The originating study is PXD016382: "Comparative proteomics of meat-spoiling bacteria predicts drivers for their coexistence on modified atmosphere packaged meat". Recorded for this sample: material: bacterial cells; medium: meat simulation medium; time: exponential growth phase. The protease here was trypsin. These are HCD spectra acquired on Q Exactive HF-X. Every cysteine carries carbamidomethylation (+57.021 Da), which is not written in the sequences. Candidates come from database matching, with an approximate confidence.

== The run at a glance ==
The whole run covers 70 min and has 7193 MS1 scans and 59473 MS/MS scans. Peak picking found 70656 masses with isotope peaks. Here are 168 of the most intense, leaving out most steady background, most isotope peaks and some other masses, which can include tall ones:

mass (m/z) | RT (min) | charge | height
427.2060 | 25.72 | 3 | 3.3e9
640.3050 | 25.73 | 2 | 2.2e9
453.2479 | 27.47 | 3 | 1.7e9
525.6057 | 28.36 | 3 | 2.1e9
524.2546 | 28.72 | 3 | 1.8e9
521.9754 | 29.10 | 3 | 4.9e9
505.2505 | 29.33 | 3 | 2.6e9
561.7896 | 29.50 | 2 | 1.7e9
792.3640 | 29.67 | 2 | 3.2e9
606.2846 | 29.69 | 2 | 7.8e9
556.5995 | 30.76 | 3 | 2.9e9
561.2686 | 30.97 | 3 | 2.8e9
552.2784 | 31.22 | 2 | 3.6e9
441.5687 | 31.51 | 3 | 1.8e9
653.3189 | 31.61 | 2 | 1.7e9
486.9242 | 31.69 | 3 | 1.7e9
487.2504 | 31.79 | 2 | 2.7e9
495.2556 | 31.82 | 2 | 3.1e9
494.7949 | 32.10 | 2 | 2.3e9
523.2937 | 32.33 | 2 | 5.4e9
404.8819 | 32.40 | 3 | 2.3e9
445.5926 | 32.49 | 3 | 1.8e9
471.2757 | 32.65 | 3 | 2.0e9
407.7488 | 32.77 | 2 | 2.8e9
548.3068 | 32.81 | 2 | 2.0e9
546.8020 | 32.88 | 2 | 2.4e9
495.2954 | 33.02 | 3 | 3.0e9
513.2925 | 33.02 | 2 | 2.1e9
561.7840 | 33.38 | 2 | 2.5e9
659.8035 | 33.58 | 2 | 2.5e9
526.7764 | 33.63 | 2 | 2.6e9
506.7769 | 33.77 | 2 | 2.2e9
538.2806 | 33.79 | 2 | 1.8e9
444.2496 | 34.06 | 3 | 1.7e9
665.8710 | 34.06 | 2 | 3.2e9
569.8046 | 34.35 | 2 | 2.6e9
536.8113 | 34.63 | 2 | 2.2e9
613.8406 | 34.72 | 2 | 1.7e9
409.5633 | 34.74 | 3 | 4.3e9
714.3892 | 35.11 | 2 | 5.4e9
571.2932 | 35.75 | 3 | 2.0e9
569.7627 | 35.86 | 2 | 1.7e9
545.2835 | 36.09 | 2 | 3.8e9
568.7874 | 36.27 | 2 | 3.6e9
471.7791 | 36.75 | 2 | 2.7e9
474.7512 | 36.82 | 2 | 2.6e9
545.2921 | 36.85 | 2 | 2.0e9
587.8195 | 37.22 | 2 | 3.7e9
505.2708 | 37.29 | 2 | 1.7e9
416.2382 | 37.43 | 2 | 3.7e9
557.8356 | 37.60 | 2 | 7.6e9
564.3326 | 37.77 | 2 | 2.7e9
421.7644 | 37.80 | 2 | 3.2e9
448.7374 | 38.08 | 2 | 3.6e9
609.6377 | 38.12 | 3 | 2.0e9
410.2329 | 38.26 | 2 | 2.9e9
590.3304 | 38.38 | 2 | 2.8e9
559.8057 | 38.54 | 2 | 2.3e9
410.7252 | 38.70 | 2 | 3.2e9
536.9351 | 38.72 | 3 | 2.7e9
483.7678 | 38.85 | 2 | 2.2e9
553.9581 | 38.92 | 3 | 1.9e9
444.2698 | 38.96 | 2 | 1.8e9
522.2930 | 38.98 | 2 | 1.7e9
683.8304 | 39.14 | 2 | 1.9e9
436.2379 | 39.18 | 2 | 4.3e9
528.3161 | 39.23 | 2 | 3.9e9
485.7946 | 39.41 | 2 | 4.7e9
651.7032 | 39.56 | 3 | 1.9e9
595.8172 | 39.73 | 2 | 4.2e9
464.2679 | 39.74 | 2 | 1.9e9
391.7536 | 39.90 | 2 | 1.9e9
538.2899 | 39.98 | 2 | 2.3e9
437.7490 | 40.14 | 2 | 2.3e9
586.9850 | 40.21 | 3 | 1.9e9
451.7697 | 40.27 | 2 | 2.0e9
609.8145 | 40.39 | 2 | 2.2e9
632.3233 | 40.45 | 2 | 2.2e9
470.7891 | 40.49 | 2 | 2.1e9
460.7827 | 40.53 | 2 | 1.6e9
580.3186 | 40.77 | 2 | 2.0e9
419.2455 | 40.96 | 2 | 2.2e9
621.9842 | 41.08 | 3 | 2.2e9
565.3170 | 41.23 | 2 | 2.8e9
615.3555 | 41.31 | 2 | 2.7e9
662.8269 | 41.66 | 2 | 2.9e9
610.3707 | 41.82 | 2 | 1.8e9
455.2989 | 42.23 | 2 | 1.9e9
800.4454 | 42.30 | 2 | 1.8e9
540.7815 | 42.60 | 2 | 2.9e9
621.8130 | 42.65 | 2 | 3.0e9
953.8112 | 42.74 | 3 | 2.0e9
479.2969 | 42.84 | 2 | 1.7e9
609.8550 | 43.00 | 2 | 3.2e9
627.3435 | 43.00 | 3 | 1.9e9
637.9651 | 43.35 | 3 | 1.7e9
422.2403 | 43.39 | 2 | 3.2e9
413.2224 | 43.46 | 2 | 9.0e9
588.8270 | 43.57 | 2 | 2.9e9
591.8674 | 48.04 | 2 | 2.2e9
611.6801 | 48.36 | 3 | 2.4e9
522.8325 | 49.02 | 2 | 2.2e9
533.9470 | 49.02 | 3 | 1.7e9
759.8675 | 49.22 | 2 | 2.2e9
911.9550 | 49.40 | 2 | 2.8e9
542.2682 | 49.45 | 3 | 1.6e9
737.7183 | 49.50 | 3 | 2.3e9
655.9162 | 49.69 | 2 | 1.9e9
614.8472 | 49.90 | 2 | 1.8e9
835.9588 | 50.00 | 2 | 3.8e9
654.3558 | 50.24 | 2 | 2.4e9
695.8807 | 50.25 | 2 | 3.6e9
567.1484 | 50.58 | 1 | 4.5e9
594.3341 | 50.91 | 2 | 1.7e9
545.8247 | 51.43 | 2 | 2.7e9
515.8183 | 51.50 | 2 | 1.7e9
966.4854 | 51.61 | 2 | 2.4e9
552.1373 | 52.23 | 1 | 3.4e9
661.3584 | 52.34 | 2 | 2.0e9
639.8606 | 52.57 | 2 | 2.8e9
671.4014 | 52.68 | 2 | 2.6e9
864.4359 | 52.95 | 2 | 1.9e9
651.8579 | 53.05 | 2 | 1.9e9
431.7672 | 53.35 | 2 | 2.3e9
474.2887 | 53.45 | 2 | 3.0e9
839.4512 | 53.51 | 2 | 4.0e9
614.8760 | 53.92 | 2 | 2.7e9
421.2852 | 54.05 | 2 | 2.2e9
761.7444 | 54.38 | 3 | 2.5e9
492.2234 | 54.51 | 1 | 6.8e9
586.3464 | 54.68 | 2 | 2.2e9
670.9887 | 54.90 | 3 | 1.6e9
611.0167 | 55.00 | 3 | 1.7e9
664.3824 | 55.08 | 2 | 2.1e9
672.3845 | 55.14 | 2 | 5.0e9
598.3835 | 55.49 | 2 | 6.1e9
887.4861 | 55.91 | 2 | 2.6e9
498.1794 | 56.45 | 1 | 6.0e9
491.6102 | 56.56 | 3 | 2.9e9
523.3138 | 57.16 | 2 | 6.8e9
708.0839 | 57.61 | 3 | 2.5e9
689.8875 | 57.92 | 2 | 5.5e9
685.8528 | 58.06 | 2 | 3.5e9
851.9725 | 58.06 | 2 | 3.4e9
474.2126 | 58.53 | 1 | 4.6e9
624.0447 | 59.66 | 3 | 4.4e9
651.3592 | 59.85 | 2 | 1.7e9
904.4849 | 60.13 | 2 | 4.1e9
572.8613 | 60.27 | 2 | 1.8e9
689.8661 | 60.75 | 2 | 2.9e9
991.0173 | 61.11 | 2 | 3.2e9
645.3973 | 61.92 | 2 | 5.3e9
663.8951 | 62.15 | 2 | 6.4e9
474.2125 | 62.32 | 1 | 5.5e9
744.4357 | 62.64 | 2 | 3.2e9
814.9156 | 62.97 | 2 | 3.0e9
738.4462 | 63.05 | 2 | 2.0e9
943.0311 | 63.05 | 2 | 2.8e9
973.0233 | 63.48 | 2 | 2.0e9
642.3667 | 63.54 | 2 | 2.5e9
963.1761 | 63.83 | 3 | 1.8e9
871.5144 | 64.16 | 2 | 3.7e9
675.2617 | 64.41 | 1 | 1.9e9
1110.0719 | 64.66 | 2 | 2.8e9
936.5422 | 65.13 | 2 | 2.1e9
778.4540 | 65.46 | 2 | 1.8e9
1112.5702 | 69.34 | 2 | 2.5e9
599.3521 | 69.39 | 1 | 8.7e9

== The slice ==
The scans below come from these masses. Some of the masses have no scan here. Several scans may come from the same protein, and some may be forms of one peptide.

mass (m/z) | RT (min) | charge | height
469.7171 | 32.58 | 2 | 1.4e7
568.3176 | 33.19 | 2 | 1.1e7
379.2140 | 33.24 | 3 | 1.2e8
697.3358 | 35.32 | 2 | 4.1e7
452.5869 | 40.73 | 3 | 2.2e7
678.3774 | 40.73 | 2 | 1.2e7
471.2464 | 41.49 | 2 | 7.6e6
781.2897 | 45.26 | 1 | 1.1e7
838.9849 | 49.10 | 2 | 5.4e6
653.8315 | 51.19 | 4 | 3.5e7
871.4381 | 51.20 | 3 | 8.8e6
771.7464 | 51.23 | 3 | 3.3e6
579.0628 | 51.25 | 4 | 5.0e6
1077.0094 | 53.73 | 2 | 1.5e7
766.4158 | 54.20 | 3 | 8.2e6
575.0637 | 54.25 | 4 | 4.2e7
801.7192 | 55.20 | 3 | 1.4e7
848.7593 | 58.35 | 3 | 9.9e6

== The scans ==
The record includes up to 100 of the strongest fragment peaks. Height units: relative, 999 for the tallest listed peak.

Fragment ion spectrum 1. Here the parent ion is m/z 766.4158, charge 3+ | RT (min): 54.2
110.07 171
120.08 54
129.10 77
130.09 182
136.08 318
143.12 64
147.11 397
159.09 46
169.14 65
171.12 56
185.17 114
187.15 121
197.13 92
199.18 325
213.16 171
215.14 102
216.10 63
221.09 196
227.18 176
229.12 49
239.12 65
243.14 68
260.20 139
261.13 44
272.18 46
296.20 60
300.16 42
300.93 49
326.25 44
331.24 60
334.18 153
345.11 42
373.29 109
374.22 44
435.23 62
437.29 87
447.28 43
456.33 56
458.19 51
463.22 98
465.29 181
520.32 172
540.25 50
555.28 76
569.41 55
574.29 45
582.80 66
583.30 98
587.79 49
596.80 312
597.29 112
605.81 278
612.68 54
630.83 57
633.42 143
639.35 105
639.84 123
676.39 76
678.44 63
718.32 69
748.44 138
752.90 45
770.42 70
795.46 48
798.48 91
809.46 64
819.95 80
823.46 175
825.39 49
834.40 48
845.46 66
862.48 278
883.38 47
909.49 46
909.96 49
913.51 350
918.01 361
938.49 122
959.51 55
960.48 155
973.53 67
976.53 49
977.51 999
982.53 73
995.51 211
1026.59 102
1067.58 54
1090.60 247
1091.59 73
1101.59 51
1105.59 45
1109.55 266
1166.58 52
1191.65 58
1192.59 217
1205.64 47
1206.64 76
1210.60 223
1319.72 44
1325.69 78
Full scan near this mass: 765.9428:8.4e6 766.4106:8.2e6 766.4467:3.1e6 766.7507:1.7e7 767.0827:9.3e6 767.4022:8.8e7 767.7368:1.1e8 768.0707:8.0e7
Candidate peptides:
1) YGIEPVVTISHYEMPLHLAK - 0.98
Source protein: 6-phospho-beta-glucosidase (CKN69_08430, A0A2R7ZZ76)
Explained peaks: 147.11 y1, 918.01 y16(2+), 136.08 Imm-Y, 221.09 b2, 130.09 y1-NH3, 110.07 Imm-H, 334.18 b3, 463.22 b4, 819.95 y14(2+), 1325.69 y11, 129.10 y1-H2O, 982.53 y17(2+), 770.42 y13(2+), 973.53 y17-H2O(2+), 678.44 y6, 435.23 a4, 331.24 y3, 296.20 internal PVV, 1067.58 y19(2+), 1101.59 y9, 909.49 y16-NH3(2+), 300.16 internal GIE

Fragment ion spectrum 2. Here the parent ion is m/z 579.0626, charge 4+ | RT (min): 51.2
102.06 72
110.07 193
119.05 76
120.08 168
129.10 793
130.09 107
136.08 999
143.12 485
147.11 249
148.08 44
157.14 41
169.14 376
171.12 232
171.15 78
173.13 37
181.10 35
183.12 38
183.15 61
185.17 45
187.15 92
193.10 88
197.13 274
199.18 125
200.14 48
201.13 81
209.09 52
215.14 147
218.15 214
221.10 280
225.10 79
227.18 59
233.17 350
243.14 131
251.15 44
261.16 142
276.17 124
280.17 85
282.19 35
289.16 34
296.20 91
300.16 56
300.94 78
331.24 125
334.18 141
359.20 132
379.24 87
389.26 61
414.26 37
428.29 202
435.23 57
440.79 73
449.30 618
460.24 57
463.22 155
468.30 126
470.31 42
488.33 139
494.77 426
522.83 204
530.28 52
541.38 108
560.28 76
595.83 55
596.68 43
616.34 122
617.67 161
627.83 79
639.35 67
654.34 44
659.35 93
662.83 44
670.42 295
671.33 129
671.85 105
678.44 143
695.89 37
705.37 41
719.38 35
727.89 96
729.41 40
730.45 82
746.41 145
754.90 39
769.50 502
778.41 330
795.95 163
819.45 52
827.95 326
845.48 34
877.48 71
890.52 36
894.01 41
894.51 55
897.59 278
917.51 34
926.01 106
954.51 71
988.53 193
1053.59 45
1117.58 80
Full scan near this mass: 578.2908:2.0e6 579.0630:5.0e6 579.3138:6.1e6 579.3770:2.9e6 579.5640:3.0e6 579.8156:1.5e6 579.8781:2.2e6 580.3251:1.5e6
Compared with scan 1, this peptide measures about 16.00 Da heavier. Shared peaks include that scan's b2, b3, b4, y1, y3 and y6. Moved by the same mass, divided by the ion's charge: that scan's y9 to 1117.58, y13(2+) to 778.41, y14(2+) to 827.95, y16(2+) to 926.01.
Candidate peptides:
1) YGIEPVVTISHYEM[Oxidation]PLHLAK - 0.99
Source protein: 6-phospho-beta-glucosidase (CKN69_08430, A0A2R7ZZ76)
Explained peaks: 136.08 Imm-Y, 129.10 y1-H2O, 778.41 y13(2+), 827.95 y14(2+), 221.10 b2, 147.11 y1, 218.15 y2, 110.07 Imm-H, 795.95 y14-CH4SO(2+), 617.67 y16(3+), 463.22 b4, 746.41 y13-CH4SO(2+), 678.44 y6, 334.18 b3, 468.30 y4, 331.24 y3, 130.09 y1-NH3, 926.01 y16(2+), 727.89 y12(2+), 659.35 b6, 296.20 internal PVV, 193.10 a2, 201.13 y2-NH3, 1117.58 y9, 627.83 y10(2+), 560.28 b5, 102.06 Imm-E, 954.51 y8, 877.48 y15(2+), 435.23 a4, 300.16 internal GIE, 894.51 y16-CH4SO(2+) isotope, 595.83 y10-CH4SO(2+), 200.14 y2-H2O, 1053.59 y9-CH4SO, 662.83 y11-NH3(2+), 894.01 y16-CH4SO(2+), 695.89 y12-CH4SO(2+), 890.52 y8-CH4SO, 719.38 y12-NH3(2+), 845.48 y15-CH4SO(2+)

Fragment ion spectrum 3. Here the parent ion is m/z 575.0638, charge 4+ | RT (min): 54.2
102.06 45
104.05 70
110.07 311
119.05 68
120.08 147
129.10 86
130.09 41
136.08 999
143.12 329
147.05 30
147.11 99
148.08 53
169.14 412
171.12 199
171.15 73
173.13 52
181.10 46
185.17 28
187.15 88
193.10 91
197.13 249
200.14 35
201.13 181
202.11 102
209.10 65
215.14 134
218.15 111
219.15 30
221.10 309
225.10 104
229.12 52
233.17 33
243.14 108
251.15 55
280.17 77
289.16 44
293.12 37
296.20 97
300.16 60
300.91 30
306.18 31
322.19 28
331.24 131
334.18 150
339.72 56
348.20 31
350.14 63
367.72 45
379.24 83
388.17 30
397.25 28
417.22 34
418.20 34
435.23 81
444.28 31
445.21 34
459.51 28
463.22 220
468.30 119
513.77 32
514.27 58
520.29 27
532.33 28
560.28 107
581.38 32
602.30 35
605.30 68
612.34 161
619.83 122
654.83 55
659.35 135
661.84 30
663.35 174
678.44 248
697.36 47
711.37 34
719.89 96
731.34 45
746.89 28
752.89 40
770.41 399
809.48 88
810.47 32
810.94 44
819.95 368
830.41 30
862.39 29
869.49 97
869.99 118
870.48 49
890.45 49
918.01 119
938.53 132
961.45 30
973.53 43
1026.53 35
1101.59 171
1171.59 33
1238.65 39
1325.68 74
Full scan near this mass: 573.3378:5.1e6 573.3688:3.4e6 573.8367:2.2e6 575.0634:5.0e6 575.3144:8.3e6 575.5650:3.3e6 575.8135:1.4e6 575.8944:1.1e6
Same neutral mass as scan 1, at another charge and at about the same time. Shared peaks include scan 1's y1, y3, y6, y9, y11, y13(2+), y14(2+) and y16(2+).
Candidate peptides:
1) YGIEPVVTISHYEMPLHLAK - 0.99
Source protein: 6-phospho-beta-glucosidase (CKN69_08430, A0A2R7ZZ76)
Explained peaks: 136.08 Imm-Y, 169.14 internal PV-CO, 770.41 y13(2+), 819.95 y14(2+), 143.12 internal GI-CO, 110.07 Imm-H, 221.10 b2, 197.13 internal PV, 678.44 y6, 463.22 b4, 171.12 internal GI, 201.13 y2-NH3, 663.35 y11(2+), 1101.59 y9, 612.34 y16(3+), 334.18 b3, 659.35 b6, 215.14 internal TI, 938.53 y8, 331.24 y3, 619.83 y10(2+), 468.30 y4, 918.01 y16(2+), 869.99 y15(2+) isotope, 218.15 y2, 243.14 internal IE, 560.28 b5, 225.10 internal SH, 147.11 y1, 869.49 y15(2+), 296.20 internal PVV, 719.89 y12(2+), 193.10 a2, 187.15 internal TI-CO, 809.48 y7, 129.10 y1-H2O, 435.23 a4, 1325.68 y11, 104.05 Imm-M, 300.16 internal GIE, 339.72 y6(2+), 654.83 y11-NH3(2+), 251.15 internal LH, 102.06 Imm-E, 810.94 y14-H2O(2+), 973.53 y17-H2O(2+), 130.09 y1-NH3, 1238.65 y10, 293.12 internal YE, 200.14 y2-H2O, 445.21 b4-H2O, 711.37 y12-NH3(2+), 581.38 y5, 306.18 a3, 348.20 internal PLH, 388.17 internal SHY, 322.19 internal HLA, 397.25 internal PVVT

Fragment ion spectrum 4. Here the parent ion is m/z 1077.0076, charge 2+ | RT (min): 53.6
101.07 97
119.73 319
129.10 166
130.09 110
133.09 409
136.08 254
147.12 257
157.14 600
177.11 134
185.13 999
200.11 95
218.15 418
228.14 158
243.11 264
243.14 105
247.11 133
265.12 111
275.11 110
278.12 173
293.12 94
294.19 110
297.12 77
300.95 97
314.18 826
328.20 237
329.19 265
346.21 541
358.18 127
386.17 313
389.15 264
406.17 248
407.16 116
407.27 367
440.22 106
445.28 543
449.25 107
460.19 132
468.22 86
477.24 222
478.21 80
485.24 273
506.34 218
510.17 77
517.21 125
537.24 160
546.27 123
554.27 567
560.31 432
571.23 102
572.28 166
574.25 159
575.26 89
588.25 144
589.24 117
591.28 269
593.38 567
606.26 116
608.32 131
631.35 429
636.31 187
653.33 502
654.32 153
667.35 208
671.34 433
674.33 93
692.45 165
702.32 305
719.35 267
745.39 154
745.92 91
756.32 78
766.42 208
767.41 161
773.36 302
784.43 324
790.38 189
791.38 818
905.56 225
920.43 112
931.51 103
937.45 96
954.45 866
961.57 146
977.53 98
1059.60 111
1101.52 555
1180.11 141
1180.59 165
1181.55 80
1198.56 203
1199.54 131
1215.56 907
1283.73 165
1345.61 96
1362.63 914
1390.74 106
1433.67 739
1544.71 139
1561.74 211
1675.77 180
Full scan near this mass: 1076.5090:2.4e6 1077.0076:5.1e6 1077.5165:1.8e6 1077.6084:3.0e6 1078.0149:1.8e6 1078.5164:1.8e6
Candidate peptides:
1) ALEYNQAFNFYCADVQAK via the M+1 peak - 0.99
Source protein: 6-phospho-beta-glucosidase (CKN69_08430, A0A2R7ZZ76)
Explained peaks: 185.13 b2, 1362.63 y11, 1215.56 y10, 954.45 y8, 314.18 b3, 791.38 y7, 1433.67 y12, 157.14 a2, 1101.52 y9, 445.28 y4, 346.21 y3, 560.31 y5, 631.35 y6, 218.15 y2, 702.32 b6-NH3, 773.36 b7-NH3, 591.28 b5, 719.35 b6, 329.19 y3-NH3, 243.11 internal NQ, 389.15 internal EYN-H2O, 147.12 y1, 136.08 Imm-Y, 406.17 internal YNQ, 328.20 y3-H2O, 1561.74 y13, 1198.56 b10, 790.38 b7, 1675.77 y14, 278.12 internal YN, 129.10 y1-H2O, 228.14 internal VQ, 1544.71 y13-NH3, 407.16 internal EYN, 920.43 b8-NH3, 265.12 internal EY-CO, 130.09 y1-NH3, 275.11 internal EY-H2O, 243.14 internal LE, 101.07 Imm-Q, 1345.61 y11-NH3, 937.45 b8, 200.11 internal QA, 293.12 internal EY, 1181.55 b10-NH3, 510.17 internal YCAD

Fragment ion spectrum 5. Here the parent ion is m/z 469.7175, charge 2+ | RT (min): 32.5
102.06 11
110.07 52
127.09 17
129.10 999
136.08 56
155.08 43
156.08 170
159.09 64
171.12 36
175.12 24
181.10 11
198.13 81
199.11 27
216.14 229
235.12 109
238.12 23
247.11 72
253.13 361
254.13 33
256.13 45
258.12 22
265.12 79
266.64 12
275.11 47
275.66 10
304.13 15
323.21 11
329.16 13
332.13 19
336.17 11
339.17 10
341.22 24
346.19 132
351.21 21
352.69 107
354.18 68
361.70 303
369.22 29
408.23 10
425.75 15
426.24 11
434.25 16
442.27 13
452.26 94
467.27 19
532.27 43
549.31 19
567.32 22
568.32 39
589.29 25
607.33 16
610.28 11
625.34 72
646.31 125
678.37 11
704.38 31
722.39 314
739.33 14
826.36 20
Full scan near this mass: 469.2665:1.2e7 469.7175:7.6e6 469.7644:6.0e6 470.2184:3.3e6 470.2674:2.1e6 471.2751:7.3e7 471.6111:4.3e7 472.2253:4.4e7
Candidate peptides:
1) EYGGWGNR - 0.99
Source protein: 6-phospho-beta-glucosidase (CKN69_08430, A0A2R7ZZ76)
Explained peaks: 346.19 y3, 646.31 y6, 265.12 a2, 159.09 Imm-W, 136.08 Imm-Y, 275.11 b2-H2O, 532.27 y4, 589.29 y5, 175.12 y1, 258.12 y4-NH3(2+), 332.13 b3-H2O, 329.16 y3-NH3, 266.64 y4(2+), 102.06 a1

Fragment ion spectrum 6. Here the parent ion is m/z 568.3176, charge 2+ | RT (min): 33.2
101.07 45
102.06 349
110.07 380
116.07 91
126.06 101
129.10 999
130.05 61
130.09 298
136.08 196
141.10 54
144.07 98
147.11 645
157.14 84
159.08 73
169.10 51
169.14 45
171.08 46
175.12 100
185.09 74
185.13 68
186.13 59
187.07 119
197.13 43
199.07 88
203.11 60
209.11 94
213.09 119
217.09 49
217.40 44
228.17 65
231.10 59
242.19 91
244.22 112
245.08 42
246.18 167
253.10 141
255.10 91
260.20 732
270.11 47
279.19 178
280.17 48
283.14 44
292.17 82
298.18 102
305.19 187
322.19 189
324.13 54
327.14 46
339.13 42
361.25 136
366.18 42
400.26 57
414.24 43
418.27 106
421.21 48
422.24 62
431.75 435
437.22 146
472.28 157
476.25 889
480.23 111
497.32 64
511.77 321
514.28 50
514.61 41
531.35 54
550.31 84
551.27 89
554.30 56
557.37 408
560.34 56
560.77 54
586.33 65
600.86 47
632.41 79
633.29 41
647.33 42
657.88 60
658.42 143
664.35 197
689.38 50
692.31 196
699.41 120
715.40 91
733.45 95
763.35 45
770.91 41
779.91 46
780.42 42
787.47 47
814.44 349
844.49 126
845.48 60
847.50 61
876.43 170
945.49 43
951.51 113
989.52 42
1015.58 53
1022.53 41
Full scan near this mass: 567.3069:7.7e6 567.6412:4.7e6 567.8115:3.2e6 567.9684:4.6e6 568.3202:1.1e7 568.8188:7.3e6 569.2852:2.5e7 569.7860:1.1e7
Candidate peptides:
1) IAHDLNPDLK - 0.99
Source protein: 6-phospho-beta-glucosidase (CKN69_08430, A0A2R7ZZ76)
Explained peaks: 129.10 y1-H2O, 476.25 y8(2+), 260.20 y2, 147.11 y1, 110.07 Imm-H, 814.44 y7, 511.77 y9(2+), 130.09 y1-NH3, 664.35 b6, 322.19 b3, 876.43 b8, 472.28 y4, 437.22 b4, 699.41 y6, 951.51 y8, 480.23 internal HDLN, 242.19 y2-H2O, 157.14 a2, 185.13 b2, 586.33 y5, 324.13 internal AHD, 327.14 internal NPD, 989.52 b9, 366.18 internal HDL, 647.33 b6-NH3, 1022.53 y9

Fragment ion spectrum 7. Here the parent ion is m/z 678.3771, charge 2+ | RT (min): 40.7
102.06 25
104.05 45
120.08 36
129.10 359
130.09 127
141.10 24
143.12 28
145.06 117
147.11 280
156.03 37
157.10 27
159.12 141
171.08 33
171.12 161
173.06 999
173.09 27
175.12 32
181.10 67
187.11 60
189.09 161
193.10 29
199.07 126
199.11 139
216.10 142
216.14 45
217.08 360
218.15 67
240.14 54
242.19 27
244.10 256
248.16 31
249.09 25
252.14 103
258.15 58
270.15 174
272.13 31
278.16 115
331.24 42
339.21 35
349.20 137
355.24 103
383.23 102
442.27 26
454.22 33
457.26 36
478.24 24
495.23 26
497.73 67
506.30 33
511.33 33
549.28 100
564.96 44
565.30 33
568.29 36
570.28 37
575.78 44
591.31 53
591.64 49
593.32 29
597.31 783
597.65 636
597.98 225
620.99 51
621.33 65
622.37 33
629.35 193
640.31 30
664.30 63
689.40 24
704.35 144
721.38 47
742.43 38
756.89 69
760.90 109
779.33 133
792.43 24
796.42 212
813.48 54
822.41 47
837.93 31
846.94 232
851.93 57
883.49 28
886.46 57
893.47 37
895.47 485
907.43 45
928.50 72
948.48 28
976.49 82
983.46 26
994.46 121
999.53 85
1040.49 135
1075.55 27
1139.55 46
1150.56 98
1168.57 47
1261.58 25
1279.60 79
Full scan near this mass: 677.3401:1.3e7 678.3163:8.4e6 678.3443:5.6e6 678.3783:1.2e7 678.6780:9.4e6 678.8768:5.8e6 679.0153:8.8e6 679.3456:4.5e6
Candidate peptides:
1) GLSVADALPGGKDR - 0.90
Source protein: 6-phospho-beta-glucosidase (CKN69_08430, A0A2R7ZZ76)
Explained peaks: 629.35 y6, 171.12 b2, 999.53 y10, 928.50 y9, 258.15 b3, 813.48 y8, 240.14 b3-H2O, 742.43 y7, 457.26 y4-H2O, 339.21 b4-H2O, 175.12 y1, 593.32 y12(2+), 143.12 a2

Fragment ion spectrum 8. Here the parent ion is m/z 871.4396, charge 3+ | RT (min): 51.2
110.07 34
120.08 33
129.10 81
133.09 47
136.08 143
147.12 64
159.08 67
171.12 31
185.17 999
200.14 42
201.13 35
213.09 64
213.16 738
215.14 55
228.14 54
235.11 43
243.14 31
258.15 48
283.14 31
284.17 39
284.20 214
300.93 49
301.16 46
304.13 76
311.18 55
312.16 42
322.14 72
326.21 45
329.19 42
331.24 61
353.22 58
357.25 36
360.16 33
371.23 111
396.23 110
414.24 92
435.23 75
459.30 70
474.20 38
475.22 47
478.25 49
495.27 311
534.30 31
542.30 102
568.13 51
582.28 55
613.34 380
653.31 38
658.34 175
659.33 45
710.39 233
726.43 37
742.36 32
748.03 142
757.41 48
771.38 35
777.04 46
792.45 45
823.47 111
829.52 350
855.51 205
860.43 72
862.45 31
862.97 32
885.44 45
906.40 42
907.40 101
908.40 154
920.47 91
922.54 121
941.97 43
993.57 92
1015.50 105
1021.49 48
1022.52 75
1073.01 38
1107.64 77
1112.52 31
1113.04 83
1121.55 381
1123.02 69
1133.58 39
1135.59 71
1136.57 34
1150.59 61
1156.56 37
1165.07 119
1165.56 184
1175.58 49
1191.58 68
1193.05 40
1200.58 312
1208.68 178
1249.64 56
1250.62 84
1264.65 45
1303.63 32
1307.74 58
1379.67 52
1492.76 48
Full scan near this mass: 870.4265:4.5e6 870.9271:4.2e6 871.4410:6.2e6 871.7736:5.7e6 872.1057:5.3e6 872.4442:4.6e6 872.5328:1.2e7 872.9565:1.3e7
Candidate peptides:
1) IVASPDFNFELDESKYVYPNHK - 0.99
Source protein: 6-phospho-beta-glucosidase (CKN69_08430, A0A2R7ZZ76)
Explained peaks: 185.17 a2, 213.16 b2, 1121.55 y18(2+), 1200.58 y20(2+), 495.27 y4, 284.20 b3, 1165.56 b20(2+) isotope, 658.34 y5, 136.08 Imm-Y, 1165.07 b20(2+), 371.23 b4, 1015.50 y16(2+), 920.47 y7, 1113.04 y18-NH3(2+), 129.10 y1-H2O, 1135.59 y9, 1191.58 y20-H2O(2+), 159.08 internal AS, 147.12 y1, 213.09 internal PD, 353.22 b4-H2O, 215.14 internal EL-CO, 1379.67 y11, 478.25 y4-NH3, 258.15 internal VAS, 757.41 y6, 1492.76 y12, 777.04 y19(3+), 1264.65 y10, 941.97 y15(2+), 284.17 y2, 1073.01 y17(2+), 1156.56 b20-NH3(2+), 110.07 Imm-H, 120.08 Imm-F, 360.16 internal PDF, 243.14 internal EL, 1112.52 y18-H2O(2+), 171.12 internal VA

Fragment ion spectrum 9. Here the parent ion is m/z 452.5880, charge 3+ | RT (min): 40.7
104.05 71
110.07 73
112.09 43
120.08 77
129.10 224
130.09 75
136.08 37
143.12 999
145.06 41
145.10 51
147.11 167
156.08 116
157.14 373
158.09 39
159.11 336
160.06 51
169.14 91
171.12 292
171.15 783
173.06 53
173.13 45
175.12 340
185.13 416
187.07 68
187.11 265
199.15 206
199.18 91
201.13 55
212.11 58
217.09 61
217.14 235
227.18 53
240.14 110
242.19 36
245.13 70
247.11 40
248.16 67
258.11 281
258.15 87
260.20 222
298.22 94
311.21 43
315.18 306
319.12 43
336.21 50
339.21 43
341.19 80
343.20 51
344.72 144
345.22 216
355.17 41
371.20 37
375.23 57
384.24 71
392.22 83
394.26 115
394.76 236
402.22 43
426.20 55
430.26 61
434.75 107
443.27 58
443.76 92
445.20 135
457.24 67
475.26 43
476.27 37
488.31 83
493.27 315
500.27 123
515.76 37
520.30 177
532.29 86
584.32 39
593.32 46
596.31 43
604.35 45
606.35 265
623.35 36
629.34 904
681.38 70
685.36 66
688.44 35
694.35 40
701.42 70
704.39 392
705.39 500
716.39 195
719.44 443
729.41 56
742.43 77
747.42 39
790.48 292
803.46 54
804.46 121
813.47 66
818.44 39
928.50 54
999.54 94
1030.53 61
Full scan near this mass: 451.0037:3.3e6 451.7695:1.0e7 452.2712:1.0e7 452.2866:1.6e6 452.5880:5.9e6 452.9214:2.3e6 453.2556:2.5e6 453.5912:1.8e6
Same neutral mass as scan 7, at another charge and at about the same time. The peaks in common include scan 7's b3, y1, y6, y7, y8, y9, y10 and y12(2+).
Candidate peptides:
1) GLSVADALPGGKDR - 0.99
Source protein: 6-phospho-beta-glucosidase (CKN69_08430, A0A2R7ZZ76)
Explained peaks: 143.12 a2, 629.34 y6, 175.12 y1, 315.18 y6(2+), 171.12 b2, 258.11 internal ADA, 500.27 y10(2+), 240.14 b3-H2O, 999.54 y10, 258.15 b3, 532.29 y5, 742.43 y7, 813.47 y8, 212.11 internal PGG, 928.50 y9, 593.32 y12(2+), 596.31 b7-H2O, 112.09 Imm-R-NH3, 339.21 b4-H2O, 158.09 y1-NH3, 584.32 y12-H2O(2+), 371.20 internal ADAL
Likely co-fragmented peptide: VVTDLDLK (2+), giving 147.11 y1, 199.15 b2, 260.20 y2, 375.23 y3, 488.31 y4, 704.39 y6, 803.46 y7

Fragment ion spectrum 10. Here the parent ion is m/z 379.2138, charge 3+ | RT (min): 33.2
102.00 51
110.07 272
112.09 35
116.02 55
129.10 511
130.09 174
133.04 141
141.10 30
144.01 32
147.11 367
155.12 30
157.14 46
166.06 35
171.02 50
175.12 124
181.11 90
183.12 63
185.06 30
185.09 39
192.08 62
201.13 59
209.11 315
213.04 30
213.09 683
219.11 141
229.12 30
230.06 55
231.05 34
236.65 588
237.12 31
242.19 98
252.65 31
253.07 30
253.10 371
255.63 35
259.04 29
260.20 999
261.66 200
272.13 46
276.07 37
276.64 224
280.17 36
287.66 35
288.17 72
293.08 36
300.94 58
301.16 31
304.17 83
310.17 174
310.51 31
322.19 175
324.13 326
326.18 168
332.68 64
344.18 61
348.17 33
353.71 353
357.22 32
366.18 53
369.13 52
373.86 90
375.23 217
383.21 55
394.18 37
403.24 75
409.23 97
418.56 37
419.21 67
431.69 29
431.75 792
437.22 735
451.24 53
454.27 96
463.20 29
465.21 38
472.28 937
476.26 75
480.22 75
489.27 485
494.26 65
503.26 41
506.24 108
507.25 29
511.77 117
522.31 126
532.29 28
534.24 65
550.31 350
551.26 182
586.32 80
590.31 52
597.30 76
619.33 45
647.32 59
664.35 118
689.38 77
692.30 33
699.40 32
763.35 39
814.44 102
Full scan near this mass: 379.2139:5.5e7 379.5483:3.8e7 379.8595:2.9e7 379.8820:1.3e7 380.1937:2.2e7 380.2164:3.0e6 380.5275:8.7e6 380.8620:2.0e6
The same neutral mass as scan 6, in a different charge state and at about the same time. Recurring here: that scan's b6, y1, y2, y4, y5, y7, y8(2+) and y9(2+).
Candidate peptides:
1) IAHDLNPDLK - 0.99
Source protein: 6-phospho-beta-glucosidase (CKN69_08430, A0A2R7ZZ76)
Explained peaks: 260.20 y2, 472.28 y4, 437.22 b4, 213.09 internal PD, 236.65 y4(2+), 129.10 y1-H2O, 253.10 internal HD, 147.11 y1, 550.31 b5, 324.13 internal AHD, 209.11 internal AH, 110.07 Imm-H, 375.23 y3, 322.19 b3, 130.09 y1-NH3, 326.18 internal PDL, 219.11 b4(2+), 522.31 a5, 664.35 b6, 511.77 y9(2+), 814.44 y7, 242.19 y2-H2O, 409.23 a4, 454.27 y4-H2O, 181.11 internal AH-CO, 586.32 y5, 476.26 y8(2+), 419.21 b4-H2O, 332.68 b6(2+), 201.13 internal DL-CO, 647.32 b6-NH3, 366.18 internal HDL, 157.14 a2, 503.26 y9-NH3(2+), 185.09 internal PD-CO, 357.22 y3-H2O, 229.12 internal DL, 532.29 b5-H2O

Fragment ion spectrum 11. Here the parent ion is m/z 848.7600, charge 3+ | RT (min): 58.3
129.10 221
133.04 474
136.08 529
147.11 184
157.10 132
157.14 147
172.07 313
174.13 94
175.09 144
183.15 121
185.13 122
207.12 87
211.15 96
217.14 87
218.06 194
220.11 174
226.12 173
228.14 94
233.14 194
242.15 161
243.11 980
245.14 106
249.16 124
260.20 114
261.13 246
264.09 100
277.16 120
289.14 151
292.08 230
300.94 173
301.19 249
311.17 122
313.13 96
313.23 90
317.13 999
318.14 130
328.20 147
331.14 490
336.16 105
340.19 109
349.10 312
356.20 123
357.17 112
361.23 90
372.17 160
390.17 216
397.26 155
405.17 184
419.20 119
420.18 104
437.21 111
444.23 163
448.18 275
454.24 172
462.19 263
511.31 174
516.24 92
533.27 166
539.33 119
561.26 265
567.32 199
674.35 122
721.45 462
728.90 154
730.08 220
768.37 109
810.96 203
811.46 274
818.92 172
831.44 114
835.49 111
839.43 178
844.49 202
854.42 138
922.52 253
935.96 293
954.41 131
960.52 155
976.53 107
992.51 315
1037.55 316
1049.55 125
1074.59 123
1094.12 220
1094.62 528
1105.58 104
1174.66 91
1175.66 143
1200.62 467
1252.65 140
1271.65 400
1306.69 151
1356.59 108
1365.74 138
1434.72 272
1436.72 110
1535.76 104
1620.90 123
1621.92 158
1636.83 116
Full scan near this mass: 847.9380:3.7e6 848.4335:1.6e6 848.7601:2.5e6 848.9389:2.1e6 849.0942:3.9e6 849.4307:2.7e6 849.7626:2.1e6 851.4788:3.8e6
Candidate peptides:
1) VGCMIIYATTYAYDSNPINHLK - 0.99
Source protein: 6-phospho-beta-glucosidase (CKN69_08430, A0A2R7ZZ76)
Explained peaks: 317.13 b3, 136.08 Imm-Y, 133.04 Imm-C(cam), 1200.62 y10, 721.45 y6, 1271.65 y11, 1037.55 y9, 992.51 y17(2+), 349.10 internal GCM, 935.96 y16(2+), 448.18 b4, 1434.72 y12, 561.26 b5, 462.19 internal GCMI, 922.52 y8, 129.10 a2, 405.17 internal CMI, 147.11 y1, 511.31 y4, 818.92 y14(2+), 533.27 a5, 397.26 y3, 289.14 a3, 854.42 y15(2+), 157.10 b2, 674.35 b6, 1636.83 y14, 260.20 y2, 437.21 internal YATT, 835.49 y7, 336.16 internal YAT, 1535.76 y13, 1105.58 y19-H2O(2+), 420.18 a4, 361.23 y6(2+)

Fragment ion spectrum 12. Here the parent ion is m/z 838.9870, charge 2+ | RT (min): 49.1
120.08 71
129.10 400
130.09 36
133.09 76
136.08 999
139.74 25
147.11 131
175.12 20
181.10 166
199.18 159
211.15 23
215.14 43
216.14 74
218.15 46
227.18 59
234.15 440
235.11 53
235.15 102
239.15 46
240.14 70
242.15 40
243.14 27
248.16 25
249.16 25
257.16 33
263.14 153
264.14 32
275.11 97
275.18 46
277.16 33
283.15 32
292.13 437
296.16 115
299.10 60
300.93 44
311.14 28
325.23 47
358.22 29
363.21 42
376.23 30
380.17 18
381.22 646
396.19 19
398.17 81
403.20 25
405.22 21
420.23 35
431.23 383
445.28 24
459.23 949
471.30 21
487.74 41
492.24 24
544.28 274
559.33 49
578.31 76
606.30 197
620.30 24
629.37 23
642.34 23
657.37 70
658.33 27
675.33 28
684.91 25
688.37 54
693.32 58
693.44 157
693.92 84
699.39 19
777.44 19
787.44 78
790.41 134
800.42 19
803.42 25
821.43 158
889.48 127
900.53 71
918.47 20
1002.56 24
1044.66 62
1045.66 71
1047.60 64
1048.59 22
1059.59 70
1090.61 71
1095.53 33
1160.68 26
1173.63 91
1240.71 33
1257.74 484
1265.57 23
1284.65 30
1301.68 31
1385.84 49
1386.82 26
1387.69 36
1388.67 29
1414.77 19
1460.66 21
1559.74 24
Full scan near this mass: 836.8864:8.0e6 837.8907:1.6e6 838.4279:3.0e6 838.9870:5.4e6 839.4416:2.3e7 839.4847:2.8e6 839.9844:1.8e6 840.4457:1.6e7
Candidate peptides:
1) YQKPLFIVENGLGAK - 0.99
Source protein: 6-phospho-beta-glucosidase (CKN69_08430, A0A2R7ZZ76)
Explained peaks: 136.08 Imm-Y, 1257.74 y12, 292.13 b2, 129.10 y1-H2O, 147.11 y1, 275.11 b2-NH3, 787.44 y8, 900.53 y9, 120.08 Imm-F, 1047.60 y10, 688.37 y7, 1385.84 y13, 559.33 y6, 275.18 y3, 218.15 y2, 242.15 internal LGA, 130.09 y1-NH3, 420.23 b3, 257.16 y3-H2O, 1240.71 y12-NH3, 264.14 a2, 358.22 internal PLF, 1160.68 y11, 403.20 b3-NH3, 684.91 y13-NH3(2+), 445.28 y5, 629.37 y12(2+), 471.30 internal PLFI, 777.44 b6

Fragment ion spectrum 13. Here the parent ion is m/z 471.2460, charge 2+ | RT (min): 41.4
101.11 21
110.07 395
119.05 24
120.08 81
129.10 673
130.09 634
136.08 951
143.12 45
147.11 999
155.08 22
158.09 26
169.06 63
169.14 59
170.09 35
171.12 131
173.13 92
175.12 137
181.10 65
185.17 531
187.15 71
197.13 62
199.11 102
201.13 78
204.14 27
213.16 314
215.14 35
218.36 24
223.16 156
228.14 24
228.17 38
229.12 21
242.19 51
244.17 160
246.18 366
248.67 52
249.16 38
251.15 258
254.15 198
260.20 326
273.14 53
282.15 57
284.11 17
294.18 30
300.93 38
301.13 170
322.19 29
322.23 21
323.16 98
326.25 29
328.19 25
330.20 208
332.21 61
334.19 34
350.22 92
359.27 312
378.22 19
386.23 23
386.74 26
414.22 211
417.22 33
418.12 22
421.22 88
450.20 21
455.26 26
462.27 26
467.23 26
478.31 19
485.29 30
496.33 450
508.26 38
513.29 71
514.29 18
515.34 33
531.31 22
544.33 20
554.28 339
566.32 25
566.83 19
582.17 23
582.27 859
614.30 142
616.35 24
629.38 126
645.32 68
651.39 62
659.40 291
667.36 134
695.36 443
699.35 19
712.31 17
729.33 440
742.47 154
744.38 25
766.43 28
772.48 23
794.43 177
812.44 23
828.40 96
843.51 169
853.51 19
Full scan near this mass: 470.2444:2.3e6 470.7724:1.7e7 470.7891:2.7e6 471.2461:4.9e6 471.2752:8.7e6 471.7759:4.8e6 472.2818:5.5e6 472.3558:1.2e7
Candidate peptides:
1) LVDFYER - 0.98
Source protein: 6-phospho-beta-glucosidase (CKN69_08430, A0A2R7ZZ76)
Explained peaks: 136.08 Imm-Y, 185.17 a2, 729.33 y5, 213.16 b2, 614.30 y4, 175.12 y1, 828.40 y6, 120.08 Imm-F, 158.09 y1-NH3, 467.23 y3, 328.19 b3, 450.20 y3-NH3, 712.31 y5-NH3
Likely co-fragmented peptide: PTINQLVR (2+), giving 199.11 b2, 515.34 y4, 629.38 y5, 742.47 y6, 843.51 y7

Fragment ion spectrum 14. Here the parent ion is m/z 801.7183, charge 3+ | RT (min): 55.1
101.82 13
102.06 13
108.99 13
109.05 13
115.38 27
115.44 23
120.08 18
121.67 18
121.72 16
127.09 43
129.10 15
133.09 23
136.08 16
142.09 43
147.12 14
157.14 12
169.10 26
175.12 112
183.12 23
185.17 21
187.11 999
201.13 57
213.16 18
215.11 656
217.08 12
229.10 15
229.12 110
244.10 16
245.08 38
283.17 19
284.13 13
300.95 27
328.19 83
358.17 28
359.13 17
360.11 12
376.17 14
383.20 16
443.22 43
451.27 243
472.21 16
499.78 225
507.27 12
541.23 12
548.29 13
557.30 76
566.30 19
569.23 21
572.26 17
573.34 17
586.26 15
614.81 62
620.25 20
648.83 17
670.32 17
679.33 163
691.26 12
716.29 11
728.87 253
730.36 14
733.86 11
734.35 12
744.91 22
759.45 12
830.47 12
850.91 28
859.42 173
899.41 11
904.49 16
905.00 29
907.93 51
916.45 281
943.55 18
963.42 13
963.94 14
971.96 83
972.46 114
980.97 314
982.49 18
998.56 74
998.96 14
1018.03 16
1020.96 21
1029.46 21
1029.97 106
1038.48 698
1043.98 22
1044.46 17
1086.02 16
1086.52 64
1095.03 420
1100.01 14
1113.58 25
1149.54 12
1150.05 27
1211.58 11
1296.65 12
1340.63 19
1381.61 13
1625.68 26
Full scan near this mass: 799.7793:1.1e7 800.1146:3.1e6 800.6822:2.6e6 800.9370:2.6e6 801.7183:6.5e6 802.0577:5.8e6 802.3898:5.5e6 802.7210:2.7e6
Candidate peptides:
1) DVLDENNFVEDDYRIDYLR - 0.99
Source protein: 6-phospho-beta-glucosidase (CKN69_08430, A0A2R7ZZ76)
Explained peaks: 187.11 a2, 1038.48 y16(2+), 215.11 b2, 1095.03 y17(2+), 980.97 y15(2+), 916.45 y14(2+), 728.87 y11(2+), 451.27 y3, 499.78 y7(2+), 859.42 y13(2+), 679.33 y10(2+), 972.46 y15-NH3(2+), 175.12 y1, 229.12 internal LD, 1029.97 y16-NH3(2+), 971.96 y15-H2O(2+), 328.19 b3, 557.30 y8(2+), 998.56 y7, 1086.52 y17-NH3(2+), 614.81 y9(2+), 201.13 internal LD-CO, 907.93 y14-NH3(2+), 443.22 b4, 245.08 internal DE, 850.91 y13-NH3(2+), 1113.58 y8, 185.17 internal VL-CO, 1029.46 b9-NH3, 566.30 y4, 1340.63 y10-NH3, 120.08 Imm-F, 213.16 internal VL, 359.13 internal DEN, 670.32 y10-H2O(2+), 572.26 b5, 1086.02 y17-H2O(2+), 136.08 Imm-Y, 472.21 internal LDEN, 244.10 internal EN, 229.10 internal NN, 376.17 internal NNF, 730.36 y17(3+), 102.06 Imm-E, 548.29 y4-H2O, 360.11 internal EDD, 217.08 internal DE-CO, 1211.58 y9-NH3

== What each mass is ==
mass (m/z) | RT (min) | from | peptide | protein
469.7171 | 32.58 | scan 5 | EYGGWGNR | 6-phospho-beta-glucosidase (A0A2R7ZZ76)
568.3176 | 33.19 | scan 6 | IAHDLNPDLK | 6-phospho-beta-glucosidase (A0A2R7ZZ76)
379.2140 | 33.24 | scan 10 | IAHDLNPDLK | 6-phospho-beta-glucosidase (A0A2R7ZZ76)
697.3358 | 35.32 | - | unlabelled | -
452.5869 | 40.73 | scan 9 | GLSVADALPGGKDR | 6-phospho-beta-glucosidase (A0A2R7ZZ76)
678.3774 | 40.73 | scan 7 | GLSVADALPGGKDR | 6-phospho-beta-glucosidase (A0A2R7ZZ76)
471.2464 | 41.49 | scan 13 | LVDFYER | 6-phospho-beta-glucosidase (A0A2R7ZZ76)
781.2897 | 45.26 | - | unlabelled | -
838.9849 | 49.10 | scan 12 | YQKPLFIVENGLGAK | 6-phospho-beta-glucosidase (A0A2R7ZZ76)
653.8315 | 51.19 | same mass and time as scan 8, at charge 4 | IVASPDFNFELDESKYVYPNHK | 6-phospho-beta-glucosidase (A0A2R7ZZ76)
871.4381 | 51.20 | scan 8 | IVASPDFNFELDESKYVYPNHK | 6-phospho-beta-glucosidase (A0A2R7ZZ76)
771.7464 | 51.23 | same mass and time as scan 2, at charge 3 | YGIEPVVTISHYEM[Oxidation]PLHLAK | 6-phospho-beta-glucosidase (A0A2R7ZZ76)
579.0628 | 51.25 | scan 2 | YGIEPVVTISHYEM[Oxidation]PLHLAK | 6-phospho-beta-glucosidase (A0A2R7ZZ76)
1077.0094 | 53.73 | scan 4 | ALEYNQAFNFYCADVQAK via the M+1 peak | 6-phospho-beta-glucosidase (A0A2R7ZZ76)
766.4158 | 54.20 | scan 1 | YGIEPVVTISHYEMPLHLAK | 6-phospho-beta-glucosidase (A0A2R7ZZ76)
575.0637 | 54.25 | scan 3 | YGIEPVVTISHYEMPLHLAK | 6-phospho-beta-glucosidase (A0A2R7ZZ76)
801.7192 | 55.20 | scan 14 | DVLDENNFVEDDYRIDYLR | 6-phospho-beta-glucosidase (A0A2R7ZZ76)
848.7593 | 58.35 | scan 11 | VGCMIIYATTYAYDSNPINHLK | 6-phospho-beta-glucosidase (A0A2R7ZZ76)

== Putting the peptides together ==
- Scans 1, 2, 3, 4, 5, 6, 7, 8, 9, 10, 11, 12, 13 and 14: 10 peptides of 6-phospho-beta-glucosidase (CKN69_08430, A0A2R7ZZ76). These scans cover residues 33-46, 49-70, 129-156, 158-164, 228-277 and 371-404 of its 481 residues.